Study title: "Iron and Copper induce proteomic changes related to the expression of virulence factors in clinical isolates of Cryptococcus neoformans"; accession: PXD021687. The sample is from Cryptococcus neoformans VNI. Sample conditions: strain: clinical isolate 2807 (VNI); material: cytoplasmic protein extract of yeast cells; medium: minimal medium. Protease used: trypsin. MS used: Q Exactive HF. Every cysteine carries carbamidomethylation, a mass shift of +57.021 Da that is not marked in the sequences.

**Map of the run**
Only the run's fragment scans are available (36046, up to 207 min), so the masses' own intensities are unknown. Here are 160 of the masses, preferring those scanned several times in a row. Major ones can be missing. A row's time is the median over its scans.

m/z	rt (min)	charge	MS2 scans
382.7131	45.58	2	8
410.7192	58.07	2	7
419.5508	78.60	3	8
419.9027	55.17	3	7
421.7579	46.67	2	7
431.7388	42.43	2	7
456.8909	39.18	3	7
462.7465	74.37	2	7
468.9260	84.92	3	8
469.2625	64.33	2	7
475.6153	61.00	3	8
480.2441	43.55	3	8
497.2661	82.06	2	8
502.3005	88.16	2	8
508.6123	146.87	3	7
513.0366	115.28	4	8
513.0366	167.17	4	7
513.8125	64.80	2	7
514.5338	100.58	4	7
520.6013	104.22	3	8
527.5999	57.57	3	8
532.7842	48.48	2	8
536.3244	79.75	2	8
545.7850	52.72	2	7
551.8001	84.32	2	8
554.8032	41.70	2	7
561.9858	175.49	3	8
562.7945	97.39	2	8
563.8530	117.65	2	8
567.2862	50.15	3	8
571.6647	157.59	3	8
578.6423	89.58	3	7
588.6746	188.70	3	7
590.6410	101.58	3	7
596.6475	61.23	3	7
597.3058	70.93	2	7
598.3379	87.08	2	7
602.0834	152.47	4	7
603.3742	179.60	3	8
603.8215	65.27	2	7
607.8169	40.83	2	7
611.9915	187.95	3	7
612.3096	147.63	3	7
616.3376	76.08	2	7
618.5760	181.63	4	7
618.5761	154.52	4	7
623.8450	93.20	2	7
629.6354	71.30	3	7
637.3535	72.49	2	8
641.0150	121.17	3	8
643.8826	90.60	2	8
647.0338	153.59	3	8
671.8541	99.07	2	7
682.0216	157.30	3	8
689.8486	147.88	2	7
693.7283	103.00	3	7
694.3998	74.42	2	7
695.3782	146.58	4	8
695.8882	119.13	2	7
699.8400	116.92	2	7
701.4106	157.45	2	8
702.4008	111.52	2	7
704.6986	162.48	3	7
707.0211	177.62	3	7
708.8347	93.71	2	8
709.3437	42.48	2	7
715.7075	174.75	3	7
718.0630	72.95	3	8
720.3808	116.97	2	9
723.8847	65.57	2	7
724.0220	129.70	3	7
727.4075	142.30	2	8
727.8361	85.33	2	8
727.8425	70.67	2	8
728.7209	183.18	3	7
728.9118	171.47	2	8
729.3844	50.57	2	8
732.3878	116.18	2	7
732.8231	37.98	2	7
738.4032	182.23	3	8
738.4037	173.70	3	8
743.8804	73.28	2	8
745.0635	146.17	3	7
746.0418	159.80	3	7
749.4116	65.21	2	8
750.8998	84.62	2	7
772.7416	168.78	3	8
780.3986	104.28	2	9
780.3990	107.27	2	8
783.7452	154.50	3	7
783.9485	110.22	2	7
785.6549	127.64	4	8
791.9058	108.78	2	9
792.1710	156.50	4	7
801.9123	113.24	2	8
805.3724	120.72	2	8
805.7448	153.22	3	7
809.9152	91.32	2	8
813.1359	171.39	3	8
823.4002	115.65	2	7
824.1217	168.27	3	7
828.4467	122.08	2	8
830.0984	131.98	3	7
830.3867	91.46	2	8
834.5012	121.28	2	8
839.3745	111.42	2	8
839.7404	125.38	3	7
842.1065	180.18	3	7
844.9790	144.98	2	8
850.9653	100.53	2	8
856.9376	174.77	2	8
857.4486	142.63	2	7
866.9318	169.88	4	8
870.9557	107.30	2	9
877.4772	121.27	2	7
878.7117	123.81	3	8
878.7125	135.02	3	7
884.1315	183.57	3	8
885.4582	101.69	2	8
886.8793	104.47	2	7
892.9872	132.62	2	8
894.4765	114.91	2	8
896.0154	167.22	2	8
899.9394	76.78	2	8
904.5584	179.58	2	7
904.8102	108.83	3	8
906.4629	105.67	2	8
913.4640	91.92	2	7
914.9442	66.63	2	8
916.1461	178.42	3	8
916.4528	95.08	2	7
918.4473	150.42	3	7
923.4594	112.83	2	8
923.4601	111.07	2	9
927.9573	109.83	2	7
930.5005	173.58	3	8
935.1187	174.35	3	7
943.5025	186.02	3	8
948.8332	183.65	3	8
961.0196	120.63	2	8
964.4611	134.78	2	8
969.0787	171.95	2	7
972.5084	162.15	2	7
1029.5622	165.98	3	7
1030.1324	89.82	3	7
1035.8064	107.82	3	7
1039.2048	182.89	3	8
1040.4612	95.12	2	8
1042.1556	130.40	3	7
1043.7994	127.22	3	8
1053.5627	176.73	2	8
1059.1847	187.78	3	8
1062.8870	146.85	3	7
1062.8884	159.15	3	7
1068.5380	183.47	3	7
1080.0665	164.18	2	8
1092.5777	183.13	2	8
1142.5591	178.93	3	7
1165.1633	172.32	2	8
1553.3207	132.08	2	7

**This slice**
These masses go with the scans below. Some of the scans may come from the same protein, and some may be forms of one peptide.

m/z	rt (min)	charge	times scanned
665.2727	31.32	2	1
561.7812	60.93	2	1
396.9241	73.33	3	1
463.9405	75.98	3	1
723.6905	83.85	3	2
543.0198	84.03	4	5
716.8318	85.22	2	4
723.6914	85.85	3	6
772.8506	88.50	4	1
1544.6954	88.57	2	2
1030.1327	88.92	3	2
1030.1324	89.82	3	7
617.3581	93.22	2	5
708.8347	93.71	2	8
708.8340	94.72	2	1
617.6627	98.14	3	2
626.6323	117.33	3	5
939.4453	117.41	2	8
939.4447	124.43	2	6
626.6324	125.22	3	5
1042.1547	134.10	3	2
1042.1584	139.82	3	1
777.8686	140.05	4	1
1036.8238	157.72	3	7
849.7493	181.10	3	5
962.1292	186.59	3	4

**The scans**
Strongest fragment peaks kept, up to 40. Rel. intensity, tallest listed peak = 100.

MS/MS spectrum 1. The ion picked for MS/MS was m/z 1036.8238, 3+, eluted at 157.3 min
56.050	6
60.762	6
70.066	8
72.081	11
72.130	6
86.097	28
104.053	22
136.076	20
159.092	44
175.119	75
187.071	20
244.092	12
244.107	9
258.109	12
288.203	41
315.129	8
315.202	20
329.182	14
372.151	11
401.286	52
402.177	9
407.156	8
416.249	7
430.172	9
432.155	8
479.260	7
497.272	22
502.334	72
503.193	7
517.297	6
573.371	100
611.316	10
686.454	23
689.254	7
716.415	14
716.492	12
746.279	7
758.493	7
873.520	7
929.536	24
Fragment annotation:
| m/z | ion |
|---|---|
| 175.119 | y(1) |
| 288.203 | y(2) |
| 401.286 | y(3) |
| 502.334 | y(4) |
| 573.371 | y(5) |
| 686.454 | y(6) |
| 929.536 | y(9) |
| 329.182 | b(4) |
| 497.272 | b(6) |
| 611.316 | b(7) |
| 479.260 | b(6)-H2O |
| 187.071 | internal GE |
| 244.092 | internal GEG |
| 244.107 | internal GW |
| 258.109 | internal GEA |
| 315.129 | internal GEAG |
| 407.156 | internal GYGE |
| 430.172 | internal GEGW |
| 70.066 | Imm-P |
| 86.097 | Imm-L/I |
| 104.053 | Imm-M |
| 136.076 | Imm-Y |
| 159.092 | Imm-W |
Top hit: LTGGPANSGCLGYGEAGGMGEGWGDAIATLIR
Estimated probability: 90%
Next best: none
From: Extracellular metalloproteinase (CNAG_04735, J9VXZ9)

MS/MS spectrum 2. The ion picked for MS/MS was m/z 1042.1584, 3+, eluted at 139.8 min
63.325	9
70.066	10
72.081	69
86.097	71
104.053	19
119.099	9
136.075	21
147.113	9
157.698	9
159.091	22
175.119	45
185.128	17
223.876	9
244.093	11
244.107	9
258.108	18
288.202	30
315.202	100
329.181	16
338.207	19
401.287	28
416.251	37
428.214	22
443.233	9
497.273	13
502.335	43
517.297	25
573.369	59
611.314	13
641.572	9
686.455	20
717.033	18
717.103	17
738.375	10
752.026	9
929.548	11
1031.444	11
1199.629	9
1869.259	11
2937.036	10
Compared with scan 1, the neutral mass is about 16.00 Da heavier. The peaks in common include scan 1's b(7), y(1), y(2), y(3), y(4), y(5), y(6) and y(9).
Fragment annotation:
| m/z | ion |
|---|---|
| 175.119 | y(1) |
| 288.202 | y(2) |
| 401.287 | y(3) |
| 502.335 | y(4) |
| 573.369 | y(5) |
| 686.455 | y(6) |
| 929.548 | y(9) |
| 329.181 | b(4) |
| 497.273 | b(6) |
| 611.314 | b(7) |
| 185.128 | internal AI |
| 244.093 | internal GEG |
| 244.107 | internal GW |
| 258.108 | internal GEA |
| 70.066 | Imm-P |
| 86.097 | Imm-L/I |
| 104.053 | Imm-M |
| 136.075 | Imm-Y |
| 159.091 | Imm-W |
Top hit: LTGGPANSGCLGYGEAGGM[Oxidation]GEGWGDAIATLIR
Estimated probability: 90%
Next best: none
From: Extracellular metalloproteinase (CNAG_04735, J9VXZ9)

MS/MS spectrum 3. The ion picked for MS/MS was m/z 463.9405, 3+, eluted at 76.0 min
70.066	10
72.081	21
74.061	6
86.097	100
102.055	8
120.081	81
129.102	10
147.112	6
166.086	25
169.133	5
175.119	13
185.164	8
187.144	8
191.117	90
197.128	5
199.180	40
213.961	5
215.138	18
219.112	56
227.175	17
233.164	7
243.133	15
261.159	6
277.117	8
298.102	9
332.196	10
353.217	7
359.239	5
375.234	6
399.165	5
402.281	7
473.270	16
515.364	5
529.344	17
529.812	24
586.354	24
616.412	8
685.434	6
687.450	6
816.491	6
Fragment annotation:
| m/z | ion |
|---|---|
| 175.119 | y(1) |
| 402.281 | y(3) |
| 515.364 | y(4) |
| 616.412 | y(5) |
| 687.450 | y(6) |
| 816.491 | y(7) |
| 473.270 | y(8) 2+ |
| 529.812 | y(9) 2+ |
| 586.354 | y(10) 2+ |
| 219.112 | b(2) |
| 332.196 | b(3) |
| 191.117 | a(2) |
| 187.144 | internal TI-CO |
| 197.128 | internal TI-H2O |
| 199.180 | internal LI-CO |
| 215.138 | internal TI |
| 227.175 | internal LI |
| 233.164 | internal FL-CO |
| 243.133 | internal IE |
| 261.159 | internal FL |
| 72.081 | Imm-V |
| 74.061 | Imm-T |
| 86.097 | Imm-L/I |
| 102.055 | Imm-E |
| 120.081 | Imm-F |
Top hit: AFLIEEATIVKR
Estimated probability: 99%
Next best: none
From: Large ribosomal subunit protein eL34 (CNAG_00821, J9VF52)

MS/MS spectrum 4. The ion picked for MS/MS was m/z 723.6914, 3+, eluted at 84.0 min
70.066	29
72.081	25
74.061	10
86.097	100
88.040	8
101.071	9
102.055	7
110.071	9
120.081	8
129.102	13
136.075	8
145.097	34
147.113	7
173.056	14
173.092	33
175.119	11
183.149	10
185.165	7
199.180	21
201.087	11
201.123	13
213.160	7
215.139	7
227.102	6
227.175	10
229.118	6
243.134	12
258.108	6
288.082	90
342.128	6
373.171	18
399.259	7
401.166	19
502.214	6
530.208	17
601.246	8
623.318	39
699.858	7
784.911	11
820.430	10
Fragment annotation:
| m/z | ion |
|---|---|
| 175.119 | y(1) |
| 699.858 | y(12) 2+ |
| 784.911 | y(14) 2+ |
| 820.430 | y(15) 2+ |
| 173.056 | b(2) |
| 288.082 | b(3) |
| 401.166 | b(4) |
| 530.208 | b(5) |
| 601.246 | b(6) |
| 88.040 | a(1) |
| 373.171 | a(4) |
| 502.214 | a(5) |
| 173.092 | internal EA-CO |
| 185.165 | internal IV-CO |
| 201.087 | internal EA |
| 201.123 | internal LS |
| 213.160 | internal IV |
| 215.139 | internal LE-CO |
| 229.118 | internal DL |
| 243.134 | internal LE |
| 258.108 | internal EAG |
| 72.081 | Imm-V |
| 74.061 | Imm-T |
| 86.097 | Imm-L/I |
| 102.055 | Imm-E |
| 110.071 | Imm-H |
| 136.075 | Imm-Y |
Top hit: DGDLEAGIVIHEYSHGLSTR
Estimated probability: 90%
Next best: none
From: Extracellular metalloproteinase (CNAG_04735, J9VXZ9)

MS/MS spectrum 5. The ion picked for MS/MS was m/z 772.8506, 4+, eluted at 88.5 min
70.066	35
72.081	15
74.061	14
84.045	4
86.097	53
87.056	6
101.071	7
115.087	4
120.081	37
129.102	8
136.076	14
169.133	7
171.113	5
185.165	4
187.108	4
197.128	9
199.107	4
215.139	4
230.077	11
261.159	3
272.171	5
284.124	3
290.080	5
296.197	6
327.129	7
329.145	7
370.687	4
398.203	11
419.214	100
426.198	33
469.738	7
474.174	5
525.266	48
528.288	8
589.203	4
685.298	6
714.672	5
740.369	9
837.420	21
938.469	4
Fragment annotation:
| m/z | ion |
|---|---|
| 272.171 | y(2) |
| 528.288 | y(5) |
| 740.369 | y(7) |
| 370.687 | y(7) 2+ |
| 837.420 | y(8) |
| 419.214 | y(8) 2+ |
| 938.469 | y(9) |
| 469.738 | y(9) 2+ |
| 230.077 | b(3) |
| 327.129 | b(4) |
| 426.198 | b(5) |
| 525.266 | b(6) |
| 685.298 | b(7) |
| 87.056 | a(2) |
| 398.203 | a(5) |
| 169.133 | internal PV-CO |
| 171.113 | internal TP-CO |
| 197.128 | internal PV |
| 199.107 | internal TP |
| 215.139 | internal LT |
| 261.159 | internal FL |
| 296.197 | internal PVV |
| 474.174 | internal CNAQ |
| 70.066 | Imm-P |
| 72.081 | Imm-V |
| 74.061 | Imm-T |
| 84.045 | Imm-Q-NH3 |
| 86.097 | Imm-L/I |
| 101.071 | Imm-Q |
| 120.081 | Imm-F |
| 136.076 | Imm-Y |
Top hit: GGDPVVCNAQDGSGYNNANFLTPPDGQAPR
Estimated probability: 90%
Next best: none
From: Extracellular metalloproteinase (CNAG_04735, J9VXZ9)

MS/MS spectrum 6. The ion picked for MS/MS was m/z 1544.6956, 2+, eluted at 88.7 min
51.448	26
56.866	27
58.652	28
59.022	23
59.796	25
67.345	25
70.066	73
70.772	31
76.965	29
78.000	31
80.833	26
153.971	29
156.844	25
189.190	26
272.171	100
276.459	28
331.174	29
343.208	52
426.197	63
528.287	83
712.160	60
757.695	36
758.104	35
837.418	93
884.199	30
The same neutral mass as scan 5, at another charge and at about the same time. Recurring here: that scan's b(5), y(2), y(5) and y(8).
Fragment annotation:
| m/z | ion |
|---|---|
| 272.171 | y(2) |
| 343.208 | y(3) |
| 528.287 | y(5) |
| 837.418 | y(8) |
| 426.197 | b(5) |
| 70.066 | Imm-P |
Top hit: GGDPVVCNAQDGSGYNNANFLTPPDGQAPR
Estimated probability: 60%
Next best: none
From: Extracellular metalloproteinase (CNAG_04735, J9VXZ9), if the peptide is right

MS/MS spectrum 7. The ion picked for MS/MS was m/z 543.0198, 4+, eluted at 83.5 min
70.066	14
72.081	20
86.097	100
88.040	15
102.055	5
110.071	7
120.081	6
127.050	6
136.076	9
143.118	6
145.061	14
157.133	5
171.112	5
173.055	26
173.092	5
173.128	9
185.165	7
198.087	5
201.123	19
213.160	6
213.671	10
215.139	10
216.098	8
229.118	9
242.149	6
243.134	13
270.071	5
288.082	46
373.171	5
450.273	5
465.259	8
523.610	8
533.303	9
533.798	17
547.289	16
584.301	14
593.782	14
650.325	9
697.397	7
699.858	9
Same neutral mass as scan 4, in a different charge state and at about the same time. Shared peaks include scan 4's b(2), b(3) and y(12) 2+.
Fragment annotation:
| m/z | ion |
|---|---|
| 533.303 | y(5) |
| 593.782 | y(10) 2+ |
| 650.325 | y(11) 2+ |
| 699.858 | y(12) 2+ |
| 523.610 | y(14) 3+ |
| 547.289 | y(15) 3+ |
| 173.055 | b(2) |
| 288.082 | b(3) |
| 270.071 | b(3)-H2O |
| 88.040 | a(1) |
| 145.061 | a(2) |
| 143.118 | internal GI-CO |
| 171.112 | internal GI |
| 173.128 | internal LS-CO |
| 185.165 | internal IV-CO |
| 201.123 | internal LS |
| 213.160 | internal IV |
| 215.139 | internal LE-CO |
| 229.118 | internal DL |
| 242.149 | internal AGI |
| 243.134 | internal LE |
| 72.081 | Imm-V |
| 86.097 | Imm-L/I |
| 102.055 | Imm-E |
| 110.071 | Imm-H |
| 136.076 | Imm-Y |
Top hit: DGDLEAGIVIHEYSHGLSTR
Estimated probability: 90%
Next best: none
From: Extracellular metalloproteinase (CNAG_04735, J9VXZ9)

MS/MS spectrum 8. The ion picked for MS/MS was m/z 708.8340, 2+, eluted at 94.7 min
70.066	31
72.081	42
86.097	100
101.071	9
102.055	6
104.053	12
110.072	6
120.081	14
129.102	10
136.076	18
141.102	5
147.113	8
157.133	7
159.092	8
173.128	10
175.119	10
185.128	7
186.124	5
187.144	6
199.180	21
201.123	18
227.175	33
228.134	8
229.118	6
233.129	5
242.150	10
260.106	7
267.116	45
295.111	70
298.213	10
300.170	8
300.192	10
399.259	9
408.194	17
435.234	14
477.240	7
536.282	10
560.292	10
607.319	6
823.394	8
Fragment annotation:
| m/z | ion |
|---|---|
| 175.119 | y(1) |
| 435.234 | y(3) |
| 536.282 | y(4) |
| 607.319 | y(5) |
| 823.394 | y(7) |
| 295.111 | b(2) |
| 408.194 | b(3) |
| 267.116 | a(2) |
| 300.170 | internal IW |
| 70.066 | Imm-P |
| 86.097 | Imm-L/I |
| 104.053 | Imm-M |
| 136.076 | Imm-Y |
| 159.092 | Imm-W |
Top hit: MYIWDTATPYR
Estimated probability: 99%
Next best: none
From: Extracellular metalloproteinase (CNAG_04735, J9VXZ9)

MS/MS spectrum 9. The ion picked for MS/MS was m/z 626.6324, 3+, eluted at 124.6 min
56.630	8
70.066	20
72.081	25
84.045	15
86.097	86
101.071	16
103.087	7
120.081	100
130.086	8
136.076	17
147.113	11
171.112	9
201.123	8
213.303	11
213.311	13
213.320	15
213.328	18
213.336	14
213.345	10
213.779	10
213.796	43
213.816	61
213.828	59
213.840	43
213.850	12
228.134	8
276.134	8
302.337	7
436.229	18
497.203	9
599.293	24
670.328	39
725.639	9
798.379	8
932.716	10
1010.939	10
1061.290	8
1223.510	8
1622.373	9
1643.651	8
Fragment annotation:
| m/z | ion |
|---|---|
| 436.229 | y(3) |
| 599.293 | y(4) |
| 670.328 | y(5) |
| 798.379 | y(6) |
| 171.112 | b(2) |
| 84.045 | Imm-E-H2O |
| 86.097 | Imm-L/I |
| 101.071 | Imm-Q |
| 120.081 | Imm-F |
| 136.076 | Imm-Y |
Top hit: LGFDELSGNFQAYNFR
Estimated probability: 90%
Next best: none
From: Extracellular metalloproteinase (CNAG_04735, J9VXZ9)

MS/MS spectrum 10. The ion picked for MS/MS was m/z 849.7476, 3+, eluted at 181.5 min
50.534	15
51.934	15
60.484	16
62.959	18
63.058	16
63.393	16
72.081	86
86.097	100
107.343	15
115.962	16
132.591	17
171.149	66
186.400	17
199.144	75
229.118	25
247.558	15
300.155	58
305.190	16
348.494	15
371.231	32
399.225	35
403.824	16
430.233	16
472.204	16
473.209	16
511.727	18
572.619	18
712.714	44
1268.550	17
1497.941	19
Fragment annotation:
| m/z | ion |
|---|---|
| 430.233 | y(7) 2+ |
| 229.118 | b(2) |
| 399.225 | b(4) |
| 371.231 | a(4) |
| 300.155 | internal EGL |
| 72.081 | Imm-V |
| 86.097 | Imm-L/I |
Top hit: VEGLCARYGPDMPEILHDVTFK
Estimated probability: 60%
Next best: none
From: ABC transporter ABCC.6 (CNAG_02430, J9VS42), if the peptide is right

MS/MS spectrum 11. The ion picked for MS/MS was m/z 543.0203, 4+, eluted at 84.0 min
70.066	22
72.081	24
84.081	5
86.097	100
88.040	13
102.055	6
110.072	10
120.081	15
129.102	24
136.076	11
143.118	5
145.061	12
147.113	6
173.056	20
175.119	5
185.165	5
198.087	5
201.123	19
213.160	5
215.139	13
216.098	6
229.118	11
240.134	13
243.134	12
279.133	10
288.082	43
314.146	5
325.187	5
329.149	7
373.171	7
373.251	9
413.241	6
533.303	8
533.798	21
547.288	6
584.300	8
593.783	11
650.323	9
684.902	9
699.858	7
The same neutral mass as scan 4, in a different charge state and at about the same time. The peaks in common include that scan's b(2), b(3), y(1) and y(12) 2+.
Fragment annotation:
| m/z | ion |
|---|---|
| 175.119 | y(1) |
| 533.303 | y(5) |
| 593.783 | y(10) 2+ |
| 650.323 | y(11) 2+ |
| 699.858 | y(12) 2+ |
| 547.288 | y(15) 3+ |
| 173.056 | b(2) |
| 288.082 | b(3) |
| 88.040 | a(1) |
| 145.061 | a(2) |
| 185.165 | internal IV-CO |
| 201.123 | internal LS |
| 213.160 | internal IV |
| 215.139 | internal LE-CO |
| 229.118 | internal DL |
| 243.134 | internal LE |
| 72.081 | Imm-V |
| 86.097 | Imm-L/I |
| 102.055 | Imm-E |
| 110.072 | Imm-H |
| 136.076 | Imm-Y |
Top hit: DGDLEAGIVIHEYSHGLSTR
Estimated probability: 90%
Next best: none
From: Extracellular metalloproteinase (CNAG_04735, J9VXZ9)

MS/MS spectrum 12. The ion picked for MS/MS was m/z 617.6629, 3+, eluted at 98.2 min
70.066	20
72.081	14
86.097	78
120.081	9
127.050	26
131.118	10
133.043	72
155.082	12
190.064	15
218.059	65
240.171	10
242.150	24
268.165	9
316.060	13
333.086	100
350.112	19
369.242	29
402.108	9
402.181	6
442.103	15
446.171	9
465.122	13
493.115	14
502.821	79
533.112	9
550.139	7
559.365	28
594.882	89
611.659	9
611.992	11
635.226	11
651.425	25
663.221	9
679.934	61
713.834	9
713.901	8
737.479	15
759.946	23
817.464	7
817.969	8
Fragment annotation:
| m/z | ion |
|---|---|
| 737.479 | y(6) |
| 369.242 | y(6) 2+ |
| 502.821 | y(9) 2+ |
| 559.365 | y(10) 2+ |
| 594.882 | y(11) 2+ |
| 651.425 | y(12) 2+ |
| 679.934 | y(13) 2+ |
| 759.946 | y(14) 2+ |
| 817.464 | y(15) 2+ |
| 218.059 | b(2) |
| 333.086 | b(3) |
| 493.115 | b(4) |
| 550.139 | b(5) |
| 663.221 | b(6) |
| 133.043 | a(1) |
| 190.064 | a(2) |
| 465.122 | a(4) |
| 635.226 | a(6) |
| 611.659 | prec-H2O 3+ |
| 611.992 | prec-NH3 3+ |
| 155.082 | internal PG |
| 242.150 | internal GLA |
| 268.165 | internal LPG |
| 402.181 | internal CGLA |
| 446.171 | internal DCGL |
| 70.066 | Imm-P |
| 72.081 | Imm-V |
| 86.097 | Imm-L/I |
| 817.969 | y(15) 2+ 13C |
Top hit: CGDCGLALPGIPVLRPR
Estimated probability: 99%
Next best: none
From: Large ribosomal subunit protein eL34 (CNAG_00821, J9VF52)

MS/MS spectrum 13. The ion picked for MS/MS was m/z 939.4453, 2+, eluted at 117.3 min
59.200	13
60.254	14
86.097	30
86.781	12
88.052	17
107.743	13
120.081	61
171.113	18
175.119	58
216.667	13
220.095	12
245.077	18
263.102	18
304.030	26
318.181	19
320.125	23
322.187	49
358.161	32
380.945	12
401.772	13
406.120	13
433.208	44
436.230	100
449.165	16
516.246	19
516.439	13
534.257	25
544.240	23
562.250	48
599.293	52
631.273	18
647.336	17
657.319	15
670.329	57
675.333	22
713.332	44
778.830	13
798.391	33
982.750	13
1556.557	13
Same neutral mass as scan 9, at another charge, but 7 min earlier. The peaks in common include scan 9's b(2), y(3), y(4), y(5) and y(6).
Fragment annotation:
| m/z | ion |
|---|---|
| 175.119 | y(1) |
| 322.187 | y(2) |
| 436.230 | y(3) |
| 599.293 | y(4) |
| 670.329 | y(5) |
| 798.391 | y(6) |
| 171.113 | b(2) |
| 318.181 | b(3) |
| 433.208 | b(4) |
| 562.250 | b(5) |
| 675.333 | b(6) |
| 544.240 | b(5)-H2O |
| 657.319 | b(6)-H2O |
| 534.257 | a(5) |
| 647.336 | a(6) |
| 245.077 | internal DE |
| 263.102 | internal FD |
| 320.125 | internal GFD |
| 358.161 | internal DEL |
| 449.165 | internal GFDE |
| 86.097 | Imm-L/I |
| 120.081 | Imm-F |
Top hit: LGFDELSGNFQAYNFR
Estimated probability: 99%
Next best: none
From: Extracellular metalloproteinase (CNAG_04735, J9VXZ9)

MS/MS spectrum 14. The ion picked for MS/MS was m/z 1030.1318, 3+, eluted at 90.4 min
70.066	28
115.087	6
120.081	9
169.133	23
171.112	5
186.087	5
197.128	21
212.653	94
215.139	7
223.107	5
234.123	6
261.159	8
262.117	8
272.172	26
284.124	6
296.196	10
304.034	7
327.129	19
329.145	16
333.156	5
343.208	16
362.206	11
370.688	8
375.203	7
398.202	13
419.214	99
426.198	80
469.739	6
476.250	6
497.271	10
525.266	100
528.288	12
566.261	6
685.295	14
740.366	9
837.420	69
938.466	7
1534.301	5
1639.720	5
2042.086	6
Same neutral mass as scan 5, at another charge, but 2 min later. Shared peaks include scan 5's y(2), y(5), y(7), y(7) 2+, y(8), y(8) 2+, y(9) and y(9) 2+.
Fragment annotation:
| m/z | ion |
|---|---|
| 272.172 | y(2) |
| 343.208 | y(3) |
| 528.288 | y(5) |
| 740.366 | y(7) |
| 370.688 | y(7) 2+ |
| 837.420 | y(8) |
| 419.214 | y(8) 2+ |
| 938.466 | y(9) |
| 469.739 | y(9) 2+ |
| 327.129 | b(4) |
| 426.198 | b(5) |
| 525.266 | b(6) |
| 685.295 | b(7) |
| 398.202 | a(5) |
| 497.271 | a(6) |
| 169.133 | internal PV-CO |
| 186.087 | internal NA |
| 197.128 | internal PV |
| 215.139 | internal LT |
| 234.123 | internal NF-CO |
| 261.159 | internal FL |
| 262.117 | internal NF |
| 296.196 | internal PVV |
| 333.156 | internal ANF |
| 362.206 | internal FLT |
| 375.203 | internal NFL |
| 476.250 | internal NFLT |
| 70.066 | Imm-P |
| 120.081 | Imm-F |
Top hit: GGDPVVCNAQDGSGYNNANFLTPPDGQAPR
Estimated probability: 90%
Next best: none
From: Extracellular metalloproteinase (CNAG_04735, J9VXZ9)

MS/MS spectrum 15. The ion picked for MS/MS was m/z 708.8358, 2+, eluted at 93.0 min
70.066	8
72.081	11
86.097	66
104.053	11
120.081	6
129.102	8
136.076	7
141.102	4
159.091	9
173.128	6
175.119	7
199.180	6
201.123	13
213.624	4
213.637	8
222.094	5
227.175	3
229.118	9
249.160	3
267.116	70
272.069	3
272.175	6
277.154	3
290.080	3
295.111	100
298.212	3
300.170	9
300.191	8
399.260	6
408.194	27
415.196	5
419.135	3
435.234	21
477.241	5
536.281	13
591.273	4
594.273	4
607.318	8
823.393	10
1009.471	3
The same precursor as scan 8, but 2 min earlier. The peaks in common include scan 8's b(2), b(3), y(1), y(3), y(4), y(5) and y(7).
Fragment annotation:
| m/z | ion |
|---|---|
| 175.119 | y(1) |
| 435.234 | y(3) |
| 536.281 | y(4) |
| 607.318 | y(5) |
| 823.393 | y(7) |
| 1009.471 | y(8) |
| 295.111 | b(2) |
| 408.194 | b(3) |
| 594.273 | b(4) |
| 267.116 | a(2) |
| 249.160 | internal YI-CO |
| 272.175 | internal IW-CO |
| 277.154 | internal YI |
| 300.170 | internal IW |
| 415.196 | internal IWD |
| 70.066 | Imm-P |
| 86.097 | Imm-L/I |
| 104.053 | Imm-M |
| 136.076 | Imm-Y |
| 159.091 | Imm-W |
Top hit: MYIWDTATPYR
Estimated probability: 99%
Next best: none
From: Extracellular metalloproteinase (CNAG_04735, J9VXZ9)

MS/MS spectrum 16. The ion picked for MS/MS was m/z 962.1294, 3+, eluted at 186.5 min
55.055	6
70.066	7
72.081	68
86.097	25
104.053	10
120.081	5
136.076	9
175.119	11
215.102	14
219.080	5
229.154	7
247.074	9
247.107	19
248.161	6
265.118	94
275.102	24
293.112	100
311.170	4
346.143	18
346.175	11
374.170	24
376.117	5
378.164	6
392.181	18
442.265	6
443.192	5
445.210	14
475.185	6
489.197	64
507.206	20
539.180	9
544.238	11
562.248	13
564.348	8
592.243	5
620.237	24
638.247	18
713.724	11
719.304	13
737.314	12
Fragment annotation:
| m/z | ion |
|---|---|
| 175.119 | y(1) |
| 564.348 | y(4) |
| 293.112 | b(2) |
| 392.181 | b(3) |
| 507.206 | b(4) |
| 638.247 | b(5) |
| 737.314 | b(6) |
| 275.102 | b(2)-H2O |
| 374.170 | b(3)-H2O |
| 489.197 | b(4)-H2O |
| 620.237 | b(5)-H2O |
| 719.304 | b(6)-H2O |
| 265.118 | a(2) |
| 215.102 | internal VD |
| 219.080 | internal DM-CO |
| 247.074 | internal DM |
| 346.143 | internal VDM |
| 378.164 | internal YVD |
| 442.265 | internal VTQL |
| 445.210 | internal VDMV |
| 72.081 | Imm-V |
| 86.097 | Imm-L/I |
| 104.053 | Imm-M |
| 120.081 | Imm-F |
| 136.076 | Imm-Y |
Top hit: EYVDMVVTQLFYTANMYHDLLYR
Estimated probability: 90%
Next best: none
From: Extracellular metalloproteinase (CNAG_04735, J9VXZ9)

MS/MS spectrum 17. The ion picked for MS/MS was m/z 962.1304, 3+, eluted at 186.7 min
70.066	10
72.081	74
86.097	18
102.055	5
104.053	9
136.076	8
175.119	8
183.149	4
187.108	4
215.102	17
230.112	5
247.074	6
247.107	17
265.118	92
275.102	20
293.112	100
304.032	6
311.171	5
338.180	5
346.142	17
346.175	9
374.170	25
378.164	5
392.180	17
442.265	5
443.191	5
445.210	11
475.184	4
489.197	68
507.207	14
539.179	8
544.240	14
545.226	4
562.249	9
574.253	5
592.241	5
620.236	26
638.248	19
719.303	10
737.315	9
Same precursor as scan 16 and at about the same time. Shared peaks include that scan's b(2), b(3), b(4), b(5), b(6) and y(1).
Fragment annotation:
| m/z | ion |
|---|---|
| 175.119 | y(1) |
| 338.180 | y(2) |
| 293.112 | b(2) |
| 392.180 | b(3) |
| 507.207 | b(4) |
| 638.248 | b(5) |
| 737.315 | b(6) |
| 275.102 | b(2)-H2O |
| 374.170 | b(3)-H2O |
| 489.197 | b(4)-H2O |
| 620.236 | b(5)-H2O |
| 719.303 | b(6)-H2O |
| 102.055 | a(1) |
| 265.118 | a(2) |
| 187.108 | internal VD-CO |
| 215.102 | internal VD |
| 230.112 | internal TQ |
| 247.074 | internal DM |
| 346.142 | internal VDM |
| 378.164 | internal YVD |
| 442.265 | internal VTQL |
| 445.210 | internal VDMV |
| 72.081 | Imm-V |
| 86.097 | Imm-L/I |
| 104.053 | Imm-M |
| 136.076 | Imm-Y |
Top hit: EYVDMVVTQLFYTANMYHDLLYR
Estimated probability: 90%
Next best: none
From: Extracellular metalloproteinase (CNAG_04735, J9VXZ9)

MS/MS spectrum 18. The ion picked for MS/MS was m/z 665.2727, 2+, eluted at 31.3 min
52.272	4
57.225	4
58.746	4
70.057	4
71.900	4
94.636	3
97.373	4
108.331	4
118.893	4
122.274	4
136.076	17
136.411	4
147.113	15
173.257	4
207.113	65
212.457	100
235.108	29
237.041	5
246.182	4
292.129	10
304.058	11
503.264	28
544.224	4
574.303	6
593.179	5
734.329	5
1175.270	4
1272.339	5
Fragment annotation:
| m/z | ion |
|---|---|
| 147.113 | y(1) |
| 246.182 | y(2) |
| 503.264 | y(4) |
| 574.303 | y(5) |
| 734.329 | y(6) |
| 235.108 | b(2) |
| 292.129 | b(3) |
| 207.113 | a(2) |
| 136.076 | Imm-Y |
Top hit: AYGGSCCAPCVK
Estimated probability: 99%
Next best: none
From: Large ribosomal subunit protein eL34 (CNAG_00821, J9VF52)

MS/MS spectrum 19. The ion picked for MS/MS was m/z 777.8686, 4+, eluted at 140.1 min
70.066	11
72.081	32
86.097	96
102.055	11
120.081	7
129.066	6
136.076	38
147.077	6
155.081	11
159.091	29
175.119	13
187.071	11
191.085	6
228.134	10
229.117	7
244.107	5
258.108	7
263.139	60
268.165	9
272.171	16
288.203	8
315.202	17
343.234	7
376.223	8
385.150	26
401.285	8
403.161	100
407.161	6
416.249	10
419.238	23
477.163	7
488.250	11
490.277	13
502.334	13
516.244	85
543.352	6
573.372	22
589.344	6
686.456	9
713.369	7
The same neutral mass as scan 1, at another charge, but 17 min earlier. The peaks in common include that scan's y(1), y(2), y(3), y(4), y(5) and y(6).
Fragment annotation:
| m/z | ion |
|---|---|
| 175.119 | y(1) |
| 288.203 | y(2) |
| 401.285 | y(3) |
| 502.334 | y(4) |
| 573.372 | y(5) |
| 686.456 | y(6) |
| 258.108 | internal GEA |
| 70.066 | Imm-P |
| 86.097 | Imm-L/I |
| 102.055 | Imm-E |
| 136.076 | Imm-Y |
| 159.091 | Imm-W |
Top hit: LTGGPANSGCLGYGEAGGMGEGWGDAIATLIR
Estimated probability: 60%
Next best: none
From: Extracellular metalloproteinase (CNAG_04735, J9VXZ9), if the peptide is right

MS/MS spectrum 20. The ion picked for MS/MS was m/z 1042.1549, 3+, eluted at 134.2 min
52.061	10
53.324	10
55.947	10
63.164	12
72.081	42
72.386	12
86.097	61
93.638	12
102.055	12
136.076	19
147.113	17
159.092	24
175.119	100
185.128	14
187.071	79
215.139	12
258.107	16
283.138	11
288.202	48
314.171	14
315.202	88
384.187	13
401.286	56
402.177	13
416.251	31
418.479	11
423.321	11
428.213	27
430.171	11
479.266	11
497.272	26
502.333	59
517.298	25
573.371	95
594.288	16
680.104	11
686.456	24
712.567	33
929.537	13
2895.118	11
Same precursor as scan 2, but 6 min earlier. Recurring here: scan 2's b(6), y(1), y(2), y(3), y(4), y(5), y(6) and y(9).
Fragment annotation:
| m/z | ion |
|---|---|
| 175.119 | y(1) |
| 288.202 | y(2) |
| 401.286 | y(3) |
| 502.333 | y(4) |
| 573.371 | y(5) |
| 686.456 | y(6) |
| 929.537 | y(9) |
| 215.139 | b(2) |
| 497.272 | b(6) |
| 479.266 | b(6)-H2O |
| 594.288 | b(7)-NH3 |
| 185.128 | internal AI |
| 187.071 | internal GE |
| 258.107 | internal GEA |
| 283.138 | internal PAN |
| 430.171 | internal GEGW |
| 86.097 | Imm-L/I |
| 102.055 | Imm-E |
| 136.076 | Imm-Y |
| 159.092 | Imm-W |
Top hit: LTGGPANSGCLGYGEAGGM[Oxidation]GEGWGDAIATLIR
Estimated probability: 90%
Next best: none
From: Extracellular metalloproteinase (CNAG_04735, J9VXZ9)

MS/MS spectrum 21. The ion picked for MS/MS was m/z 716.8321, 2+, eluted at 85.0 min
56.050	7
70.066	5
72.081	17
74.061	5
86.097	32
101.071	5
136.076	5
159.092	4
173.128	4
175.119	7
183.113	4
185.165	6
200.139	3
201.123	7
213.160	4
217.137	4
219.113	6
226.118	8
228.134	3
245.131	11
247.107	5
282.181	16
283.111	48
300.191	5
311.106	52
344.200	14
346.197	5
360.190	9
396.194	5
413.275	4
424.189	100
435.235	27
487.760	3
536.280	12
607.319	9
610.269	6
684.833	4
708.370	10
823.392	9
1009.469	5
Compared with scan 15, the neutral mass is about 15.99 Da heavier. Shared peaks include that scan's y(1), y(3), y(4), y(5), y(7) and y(8). Moved by the same mass: scan 15's b(2) to 311.106, b(3) to 424.189, b(4) to 610.269.
Fragment annotation:
| m/z | ion |
|---|---|
| 175.119 | y(1) |
| 435.235 | y(3) |
| 536.280 | y(4) |
| 607.319 | y(5) |
| 708.370 | y(6) |
| 823.392 | y(7) |
| 1009.469 | y(8) |
| 311.106 | b(2) |
| 424.189 | b(3) |
| 610.269 | b(4) |
| 247.107 | b(2)-CH4SO |
| 360.190 | b(3)-CH4SO |
| 283.111 | a(2) |
| 396.194 | a(3) |
| 684.833 | prec-CH4SO 2+ |
| 70.066 | Imm-P |
| 74.061 | Imm-T |
| 86.097 | Imm-L/I |
| 136.076 | Imm-Y |
| 159.092 | Imm-W |
Top hit: M[Oxidation]YIWDTATPYR
Estimated probability: 99%
Next best: none
From: Extracellular metalloproteinase (CNAG_04735, J9VXZ9)

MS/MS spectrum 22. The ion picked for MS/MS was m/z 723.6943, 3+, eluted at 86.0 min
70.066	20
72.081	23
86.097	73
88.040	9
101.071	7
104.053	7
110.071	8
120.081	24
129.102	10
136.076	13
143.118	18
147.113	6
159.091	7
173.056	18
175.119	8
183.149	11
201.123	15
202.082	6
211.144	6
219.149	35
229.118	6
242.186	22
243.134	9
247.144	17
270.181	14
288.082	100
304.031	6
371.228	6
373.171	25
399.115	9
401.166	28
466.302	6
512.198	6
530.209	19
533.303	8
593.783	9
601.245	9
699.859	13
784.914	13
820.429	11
The same precursor as scan 4, but 2 min later. Shared peaks include scan 4's b(3), b(4), b(5), b(6), y(1), y(12) 2+, y(14) 2+ and y(15) 2+.
Fragment annotation:
| m/z | ion |
|---|---|
| 175.119 | y(1) |
| 533.303 | y(5) |
| 593.783 | y(10) 2+ |
| 699.859 | y(12) 2+ |
| 784.914 | y(14) 2+ |
| 820.429 | y(15) 2+ |
| 173.056 | b(2) |
| 288.082 | b(3) |
| 401.166 | b(4) |
| 530.209 | b(5) |
| 601.245 | b(6) |
| 512.198 | b(5)-H2O |
| 88.040 | a(1) |
| 373.171 | a(4) |
| 201.123 | internal LS |
| 229.118 | internal DL |
| 243.134 | internal LE |
| 270.181 | internal GIV |
| 72.081 | Imm-V |
| 86.097 | Imm-L/I |
| 110.071 | Imm-H |
| 136.076 | Imm-Y |
Top hit: DGDLEAGIVIHEYSHGLSTR
Estimated probability: 90%
Next best: none
From: Extracellular metalloproteinase (CNAG_04735, J9VXZ9)

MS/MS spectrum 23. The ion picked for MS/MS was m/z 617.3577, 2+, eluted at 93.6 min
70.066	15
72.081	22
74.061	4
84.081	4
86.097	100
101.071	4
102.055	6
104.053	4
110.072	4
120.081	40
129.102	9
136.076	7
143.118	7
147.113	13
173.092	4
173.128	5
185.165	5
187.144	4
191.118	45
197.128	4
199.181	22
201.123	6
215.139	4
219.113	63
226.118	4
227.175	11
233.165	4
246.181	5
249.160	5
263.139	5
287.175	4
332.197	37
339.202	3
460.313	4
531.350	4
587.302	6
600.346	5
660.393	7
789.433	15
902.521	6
Against scan 3, the neutral mass is about 156.10 Da lighter. Recurring here: that scan's b(2) and b(3). Moved by the same mass: scan 3's y(3) to 246.181 (y(2) here), y(5) to 460.313 (y(4) here), y(6) to 531.350 (y(5) here), y(7) to 660.393 (y(6) here).
Fragment annotation:
| m/z | ion |
|---|---|
| 147.113 | y(1) |
| 246.181 | y(2) |
| 460.313 | y(4) |
| 531.350 | y(5) |
| 660.393 | y(6) |
| 789.433 | y(7) |
| 902.521 | y(8) |
| 219.113 | b(2) |
| 332.197 | b(3) |
| 129.102 | y(1)-H2O |
| 191.118 | a(2) |
| 173.092 | internal AT |
| 187.144 | internal TI-CO |
| 197.128 | internal TI-H2O |
| 199.181 | internal LI-CO |
| 215.139 | internal TI |
| 227.175 | internal LI |
| 72.081 | Imm-V |
| 74.061 | Imm-T |
| 84.081 | Imm-K-NH3 |
| 86.097 | Imm-L/I |
| 102.055 | Imm-E |
| 120.081 | Imm-F |
Top hit: AFLIEEATIVK
Estimated probability: 99%
Next best: none
From: Large ribosomal subunit protein eL34 (CNAG_00821, J9VF52)

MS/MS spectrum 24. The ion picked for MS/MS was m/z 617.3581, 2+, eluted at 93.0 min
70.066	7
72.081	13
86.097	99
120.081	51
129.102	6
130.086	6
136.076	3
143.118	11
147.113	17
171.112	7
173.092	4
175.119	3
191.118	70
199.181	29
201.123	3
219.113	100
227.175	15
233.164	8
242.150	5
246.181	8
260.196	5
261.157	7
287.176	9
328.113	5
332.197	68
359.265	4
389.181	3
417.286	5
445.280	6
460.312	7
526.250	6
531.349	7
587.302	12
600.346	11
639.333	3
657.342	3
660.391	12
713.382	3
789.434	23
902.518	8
Same precursor as scan 23. The peaks in common include that scan's b(3), y(1), y(2), y(4), y(5), y(6), y(7) and y(8).
Fragment annotation:
| m/z | ion |
|---|---|
| 147.113 | y(1) |
| 246.181 | y(2) |
| 359.265 | y(3) |
| 460.312 | y(4) |
| 531.349 | y(5) |
| 660.391 | y(6) |
| 789.434 | y(7) |
| 902.518 | y(8) |
| 219.113 | b(2) |
| 332.197 | b(3) |
| 445.280 | b(4) |
| 129.102 | y(1)-H2O |
| 130.086 | y(1)-NH3 |
| 191.118 | a(2) |
| 417.286 | a(4) |
| 173.092 | internal AT |
| 199.181 | internal LI-CO |
| 227.175 | internal LI |
| 233.164 | internal FL-CO |
| 261.157 | internal FL |
| 72.081 | Imm-V |
| 86.097 | Imm-L/I |
| 120.081 | Imm-F |
Top hit: AFLIEEATIVK
Estimated probability: 99%
Next best: none
From: Large ribosomal subunit protein eL34 (CNAG_00821, J9VF52)

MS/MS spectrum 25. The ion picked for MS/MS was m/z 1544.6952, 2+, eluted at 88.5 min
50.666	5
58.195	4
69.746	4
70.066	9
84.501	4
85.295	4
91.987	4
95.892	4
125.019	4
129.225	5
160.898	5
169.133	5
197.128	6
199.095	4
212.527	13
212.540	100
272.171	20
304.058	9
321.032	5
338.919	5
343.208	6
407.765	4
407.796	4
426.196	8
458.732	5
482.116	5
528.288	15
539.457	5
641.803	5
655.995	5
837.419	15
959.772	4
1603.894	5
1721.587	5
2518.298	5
Same neutral mass as scan 14, at another charge, but 2 min earlier. Shared peaks include scan 14's b(5), y(2), y(3), y(5) and y(8).
Fragment annotation:
| m/z | ion |
|---|---|
| 272.171 | y(2) |
| 343.208 | y(3) |
| 528.288 | y(5) |
| 837.419 | y(8) |
| 426.196 | b(5) |
| 70.066 | Imm-P |
Top hit: GGDPVVCNAQDGSGYNNANFLTPPDGQAPR
Estimated probability: 60%
Next best: none
From: Extracellular metalloproteinase (CNAG_04735, J9VXZ9), if the peptide is right

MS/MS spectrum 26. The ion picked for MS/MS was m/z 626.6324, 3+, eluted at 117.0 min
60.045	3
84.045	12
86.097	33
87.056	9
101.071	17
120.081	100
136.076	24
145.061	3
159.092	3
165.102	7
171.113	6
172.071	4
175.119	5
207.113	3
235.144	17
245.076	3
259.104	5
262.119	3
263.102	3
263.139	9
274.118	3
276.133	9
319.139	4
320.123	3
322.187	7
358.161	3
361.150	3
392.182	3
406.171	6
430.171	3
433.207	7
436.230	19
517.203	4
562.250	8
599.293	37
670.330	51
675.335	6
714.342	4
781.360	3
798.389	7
The same precursor as scan 9, but 8 min earlier. Shared peaks include that scan's b(2), y(3), y(4), y(5) and y(6).
Fragment annotation:
| m/z | ion |
|---|---|
| 175.119 | y(1) |
| 322.187 | y(2) |
| 436.230 | y(3) |
| 599.293 | y(4) |
| 670.330 | y(5) |
| 798.389 | y(6) |
| 171.113 | b(2) |
| 433.207 | b(4) |
| 562.250 | b(5) |
| 675.335 | b(6) |
| 781.360 | y(6)-NH3 |
| 714.342 | y(12)-H2O 2+ |
| 145.061 | internal SG |
| 172.071 | internal GN |
| 245.076 | internal DE |
| 259.104 | internal SGN |
| 262.119 | internal NF |
| 263.102 | internal FD |
| 276.133 | internal FQ |
| 319.139 | internal GNF |
| 320.123 | internal GFD |
| 358.161 | internal DEL |
| 406.171 | internal SGNF |
| 60.045 | Imm-S |
| 84.045 | Imm-E-H2O |
| 86.097 | Imm-L/I |
| 87.056 | Imm-N |
| 101.071 | Imm-Q |
| 120.081 | Imm-F |
| 136.076 | Imm-Y |
Top hit: LGFDELSGNFQAYNFR
Estimated probability: 99%
Next best: none
From: Extracellular metalloproteinase (CNAG_04735, J9VXZ9)

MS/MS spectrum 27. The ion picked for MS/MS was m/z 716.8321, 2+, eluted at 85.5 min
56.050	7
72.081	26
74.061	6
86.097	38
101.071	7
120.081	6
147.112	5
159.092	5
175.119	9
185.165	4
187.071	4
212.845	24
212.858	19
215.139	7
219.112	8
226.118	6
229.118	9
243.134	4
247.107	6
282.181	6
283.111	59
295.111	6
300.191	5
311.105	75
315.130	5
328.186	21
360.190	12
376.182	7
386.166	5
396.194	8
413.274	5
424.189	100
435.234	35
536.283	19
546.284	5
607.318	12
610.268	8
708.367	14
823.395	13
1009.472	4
The same precursor as scan 21. Recurring here: that scan's b(4), y(1), y(3), y(4), y(5), y(6), y(7) and y(8).
Fragment annotation:
| m/z | ion |
|---|---|
| 175.119 | y(1) |
| 435.234 | y(3) |
| 536.283 | y(4) |
| 607.318 | y(5) |
| 708.367 | y(6) |
| 823.395 | y(7) |
| 1009.472 | y(8) |
| 311.105 | b(2) |
| 424.189 | b(3) |
| 610.268 | b(4) |
| 247.107 | b(2)-CH4SO |
| 360.190 | b(3)-CH4SO |
| 283.111 | a(2) |
| 396.194 | a(3) |
| 74.061 | Imm-T |
| 86.097 | Imm-L/I |
| 159.092 | Imm-W |
Top hit: M[Oxidation]YIWDTATPYR
Estimated probability: 99%
Next best: none
From: Extracellular metalloproteinase (CNAG_04735, J9VXZ9)

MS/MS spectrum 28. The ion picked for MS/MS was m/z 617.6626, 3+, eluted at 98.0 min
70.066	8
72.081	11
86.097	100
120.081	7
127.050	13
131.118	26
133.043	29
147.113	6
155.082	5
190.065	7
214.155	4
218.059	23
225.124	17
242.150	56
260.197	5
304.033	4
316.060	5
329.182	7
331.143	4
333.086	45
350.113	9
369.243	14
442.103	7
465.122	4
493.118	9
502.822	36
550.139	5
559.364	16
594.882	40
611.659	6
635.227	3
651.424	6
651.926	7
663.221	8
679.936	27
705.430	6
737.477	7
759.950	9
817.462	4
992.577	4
The same precursor as scan 12 and at about the same time. Recurring here: that scan's y(6) 2+, y(9) 2+, y(10) 2+, y(11) 2+, y(12) 2+, y(13) 2+, y(14) 2+ and y(15) 2+.
Fragment annotation:
| m/z | ion |
|---|---|
| 737.477 | y(6) |
| 369.243 | y(6) 2+ |
| 502.822 | y(9) 2+ |
| 559.364 | y(10) 2+ |
| 594.882 | y(11) 2+ |
| 651.424 | y(12) 2+ |
| 679.936 | y(13) 2+ |
| 759.950 | y(14) 2+ |
| 817.462 | y(15) 2+ |
| 218.059 | b(2) |
| 333.086 | b(3) |
| 493.118 | b(4) |
| 550.139 | b(5) |
| 663.221 | b(6) |
| 133.043 | a(1) |
| 190.065 | a(2) |
| 465.122 | a(4) |
| 635.227 | a(6) |
| 611.659 | prec-H2O 3+ |
| 155.082 | internal PG |
| 242.150 | internal GLA |
| 331.143 | internal CGL |
| 70.066 | Imm-P |
| 72.081 | Imm-V |
| 86.097 | Imm-L/I |
| 651.926 | y(12) 2+ 13C |
Top hit: CGDCGLALPGIPVLRPR
Estimated probability: 99%
Next best: none
From: Large ribosomal subunit protein eL34 (CNAG_00821, J9VF52)

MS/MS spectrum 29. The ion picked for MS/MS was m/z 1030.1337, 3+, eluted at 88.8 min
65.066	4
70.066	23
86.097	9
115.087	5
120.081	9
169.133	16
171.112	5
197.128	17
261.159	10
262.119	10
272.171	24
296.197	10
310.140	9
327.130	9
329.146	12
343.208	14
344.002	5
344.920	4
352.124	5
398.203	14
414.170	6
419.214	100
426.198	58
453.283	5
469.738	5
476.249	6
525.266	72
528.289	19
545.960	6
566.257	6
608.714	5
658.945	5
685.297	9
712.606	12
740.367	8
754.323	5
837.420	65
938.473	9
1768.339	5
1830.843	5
The same precursor as scan 14, but 2 min earlier. Recurring here: scan 14's y(2), y(3), y(5), y(7), y(8), y(8) 2+, y(9) and y(9) 2+.
Fragment annotation:
| m/z | ion |
|---|---|
| 272.171 | y(2) |
| 343.208 | y(3) |
| 528.289 | y(5) |
| 740.367 | y(7) |
| 837.420 | y(8) |
| 419.214 | y(8) 2+ |
| 938.473 | y(9) |
| 469.738 | y(9) 2+ |
| 327.130 | b(4) |
| 426.198 | b(5) |
| 525.266 | b(6) |
| 685.297 | b(7) |
| 398.203 | a(5) |
| 169.133 | internal PV-CO |
| 197.128 | internal PV |
| 261.159 | internal FL |
| 262.119 | internal NF |
| 296.197 | internal PVV |
| 310.140 | internal PPD |
| 414.170 | internal NNAN |
| 476.249 | internal NFLT |
| 566.257 | internal PPDGQA |
| 70.066 | Imm-P |
| 86.097 | Imm-L/I |
| 120.081 | Imm-F |
Top hit: GGDPVVCNAQDGSGYNNANFLTPPDGQAPR
Estimated probability: 90%
Next best: none
From: Extracellular metalloproteinase (CNAG_04735, J9VXZ9)

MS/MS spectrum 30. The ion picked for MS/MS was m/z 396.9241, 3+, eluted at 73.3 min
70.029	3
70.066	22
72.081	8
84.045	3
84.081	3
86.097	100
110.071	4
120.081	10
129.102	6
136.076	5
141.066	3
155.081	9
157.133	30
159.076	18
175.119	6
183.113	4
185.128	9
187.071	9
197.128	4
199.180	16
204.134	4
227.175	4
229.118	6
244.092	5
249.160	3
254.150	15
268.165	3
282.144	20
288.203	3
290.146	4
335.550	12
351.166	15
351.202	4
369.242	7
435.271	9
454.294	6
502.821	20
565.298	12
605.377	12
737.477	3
Compared with scan 28, this peptide measures about 662.22 Da lighter. The peaks in common include scan 28's y(6), y(6) 2+ and y(9) 2+.
Fragment annotation:
| m/z | ion |
|---|---|
| 175.119 | y(1) |
| 737.477 | y(6) |
| 369.242 | y(6) 2+ |
| 454.294 | y(8) 2+ |
| 502.821 | y(9) 2+ |
| 335.550 | y(9) 3+ |
| 185.128 | b(2) |
| 157.133 | a(2) |
| 155.081 | internal PG |
| 197.128 | internal PV |
| 268.165 | internal LPG |
| 70.066 | Imm-P |
| 72.081 | Imm-V |
| 86.097 | Imm-L/I |
Top hit: ALPGIPVLRPR
Estimated probability: 60%
Next best: none
From: Large ribosomal subunit protein eL34 (CNAG_00821, J9VF52), if the peptide is right

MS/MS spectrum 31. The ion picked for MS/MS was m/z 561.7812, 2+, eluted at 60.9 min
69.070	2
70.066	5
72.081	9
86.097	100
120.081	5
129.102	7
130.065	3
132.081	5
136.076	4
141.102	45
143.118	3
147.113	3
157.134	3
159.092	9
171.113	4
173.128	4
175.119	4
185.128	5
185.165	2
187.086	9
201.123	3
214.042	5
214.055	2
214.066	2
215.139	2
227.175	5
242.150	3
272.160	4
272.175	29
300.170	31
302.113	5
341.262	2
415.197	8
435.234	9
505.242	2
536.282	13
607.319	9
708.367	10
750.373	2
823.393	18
Against scan 8, the neutral mass is about 294.11 Da lighter. Shared peaks include scan 8's y(1), y(3), y(4), y(5) and y(7).
Fragment annotation:
| m/z | ion |
|---|---|
| 175.119 | y(1) |
| 435.234 | y(3) |
| 536.282 | y(4) |
| 607.319 | y(5) |
| 708.367 | y(6) |
| 823.393 | y(7) |
| 505.242 | y(8) 2+ |
| 300.170 | b(2) |
| 415.197 | b(3) |
| 272.175 | a(2) |
| 302.113 | internal WD |
| 70.066 | Imm-P |
| 86.097 | Imm-L/I |
| 136.076 | Imm-Y |
| 159.092 | Imm-W |
Top hit: IWDTATPYR
Estimated probability: 99%
Next best: none
From: Extracellular metalloproteinase (CNAG_04735, J9VXZ9)

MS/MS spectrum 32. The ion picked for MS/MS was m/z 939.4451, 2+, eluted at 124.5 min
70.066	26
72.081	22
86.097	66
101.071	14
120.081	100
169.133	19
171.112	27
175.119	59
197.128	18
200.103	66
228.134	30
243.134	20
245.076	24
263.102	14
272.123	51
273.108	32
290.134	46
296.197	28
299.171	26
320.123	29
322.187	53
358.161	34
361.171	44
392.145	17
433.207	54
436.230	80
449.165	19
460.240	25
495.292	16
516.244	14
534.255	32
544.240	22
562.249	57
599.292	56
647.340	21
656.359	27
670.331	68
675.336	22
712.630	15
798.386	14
Same neutral mass as scan 9, at another charge and at about the same time. Shared peaks include scan 9's b(2), y(3), y(4), y(5) and y(6).
Fragment annotation:
| m/z | ion |
|---|---|
| 175.119 | y(1) |
| 322.187 | y(2) |
| 436.230 | y(3) |
| 599.292 | y(4) |
| 670.331 | y(5) |
| 798.386 | y(6) |
| 171.112 | b(2) |
| 433.207 | b(4) |
| 562.249 | b(5) |
| 675.336 | b(6) |
| 544.240 | b(5)-H2O |
| 534.255 | a(5) |
| 647.340 | a(6) |
| 200.103 | internal QA |
| 243.134 | internal EL |
| 245.076 | internal DE |
| 263.102 | internal FD |
| 320.123 | internal GFD |
| 358.161 | internal DEL |
| 392.145 | internal FDE |
| 449.165 | internal GFDE |
| 86.097 | Imm-L/I |
| 101.071 | Imm-Q |
| 120.081 | Imm-F |
Top hit: LGFDELSGNFQAYNFR
Estimated probability: 99%
Next best: none
From: Extracellular metalloproteinase (CNAG_04735, J9VXZ9)

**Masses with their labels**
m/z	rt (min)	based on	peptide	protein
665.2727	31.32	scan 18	AYGGSCCAPCVK	Large ribosomal subunit protein eL34 (J9VF52)
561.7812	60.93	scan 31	IWDTATPYR	Extracellular metalloproteinase (J9VXZ9)
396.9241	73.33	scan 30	ALPGIPVLRPR (uncertain)	Large ribosomal subunit protein eL34 (J9VF52), if the peptide is right
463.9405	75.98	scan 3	AFLIEEATIVKR	Large ribosomal subunit protein eL34 (J9VF52)
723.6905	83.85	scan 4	DGDLEAGIVIHEYSHGLSTR	Extracellular metalloproteinase (J9VXZ9)
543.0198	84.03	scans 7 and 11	DGDLEAGIVIHEYSHGLSTR	Extracellular metalloproteinase (J9VXZ9)
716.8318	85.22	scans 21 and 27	M[Oxidation]YIWDTATPYR	Extracellular metalloproteinase (J9VXZ9)
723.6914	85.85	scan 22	DGDLEAGIVIHEYSHGLSTR	Extracellular metalloproteinase (J9VXZ9)
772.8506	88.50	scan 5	GGDPVVCNAQDGSGYNNANFLTPPDGQAPR	Extracellular metalloproteinase (J9VXZ9)
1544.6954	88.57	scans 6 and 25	GGDPVVCNAQDGSGYNNANFLTPPDGQAPR (uncertain)	Extracellular metalloproteinase (J9VXZ9), if the peptide is right
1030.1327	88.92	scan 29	GGDPVVCNAQDGSGYNNANFLTPPDGQAPR	Extracellular metalloproteinase (J9VXZ9)
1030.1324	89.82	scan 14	GGDPVVCNAQDGSGYNNANFLTPPDGQAPR	Extracellular metalloproteinase (J9VXZ9)
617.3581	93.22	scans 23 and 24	AFLIEEATIVK	Large ribosomal subunit protein eL34 (J9VF52)
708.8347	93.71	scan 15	MYIWDTATPYR	Extracellular metalloproteinase (J9VXZ9)
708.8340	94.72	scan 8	MYIWDTATPYR	Extracellular metalloproteinase (J9VXZ9)
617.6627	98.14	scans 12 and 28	CGDCGLALPGIPVLRPR	Large ribosomal subunit protein eL34 (J9VF52)
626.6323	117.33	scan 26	LGFDELSGNFQAYNFR	Extracellular metalloproteinase (J9VXZ9)
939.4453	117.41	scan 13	LGFDELSGNFQAYNFR	Extracellular metalloproteinase (J9VXZ9)
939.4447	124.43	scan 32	LGFDELSGNFQAYNFR	Extracellular metalloproteinase (J9VXZ9)
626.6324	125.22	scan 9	LGFDELSGNFQAYNFR	Extracellular metalloproteinase (J9VXZ9)
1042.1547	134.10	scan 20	LTGGPANSGCLGYGEAGGM[Oxidation]GEGWGDAIATLIR	Extracellular metalloproteinase (J9VXZ9)
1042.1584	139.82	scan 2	LTGGPANSGCLGYGEAGGM[Oxidation]GEGWGDAIATLIR	Extracellular metalloproteinase (J9VXZ9)
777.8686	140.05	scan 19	LTGGPANSGCLGYGEAGGMGEGWGDAIATLIR (uncertain)	Extracellular metalloproteinase (J9VXZ9), if the peptide is right
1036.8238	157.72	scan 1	LTGGPANSGCLGYGEAGGMGEGWGDAIATLIR	Extracellular metalloproteinase (J9VXZ9)
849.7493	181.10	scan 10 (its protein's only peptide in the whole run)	VEGLCARYGPDMPEILHDVTFK (uncertain)	ABC transporter ABCC.6 (J9VS42), if the peptide is right (rests on one peptide)
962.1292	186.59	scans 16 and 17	EYVDMVVTQLFYTANMYHDLLYR	Extracellular metalloproteinase (J9VXZ9)

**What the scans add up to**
- Scans 1, 2, 4, 5, 7, 8, 9, 11, 13, 14, 15, 16, 17, 20, 21, 22, 26, 27, 29, 31 and 32: 7 peptides of Extracellular metalloproteinase (CNAG_04735, J9VXZ9). These scans cover residues 490-528, 533-562 and 565-627 of its 831 residues. Scans 6, 19 and 25 may belong here too.
- Scans 3, 12, 18, 23, 24 and 28: 4 peptides of Large ribosomal subunit protein eL34 (CNAG_00821, J9VF52). These scans cover residues 44-60, 75-86 and 92-103 of its 113 residues. Scan 30 may belong here too.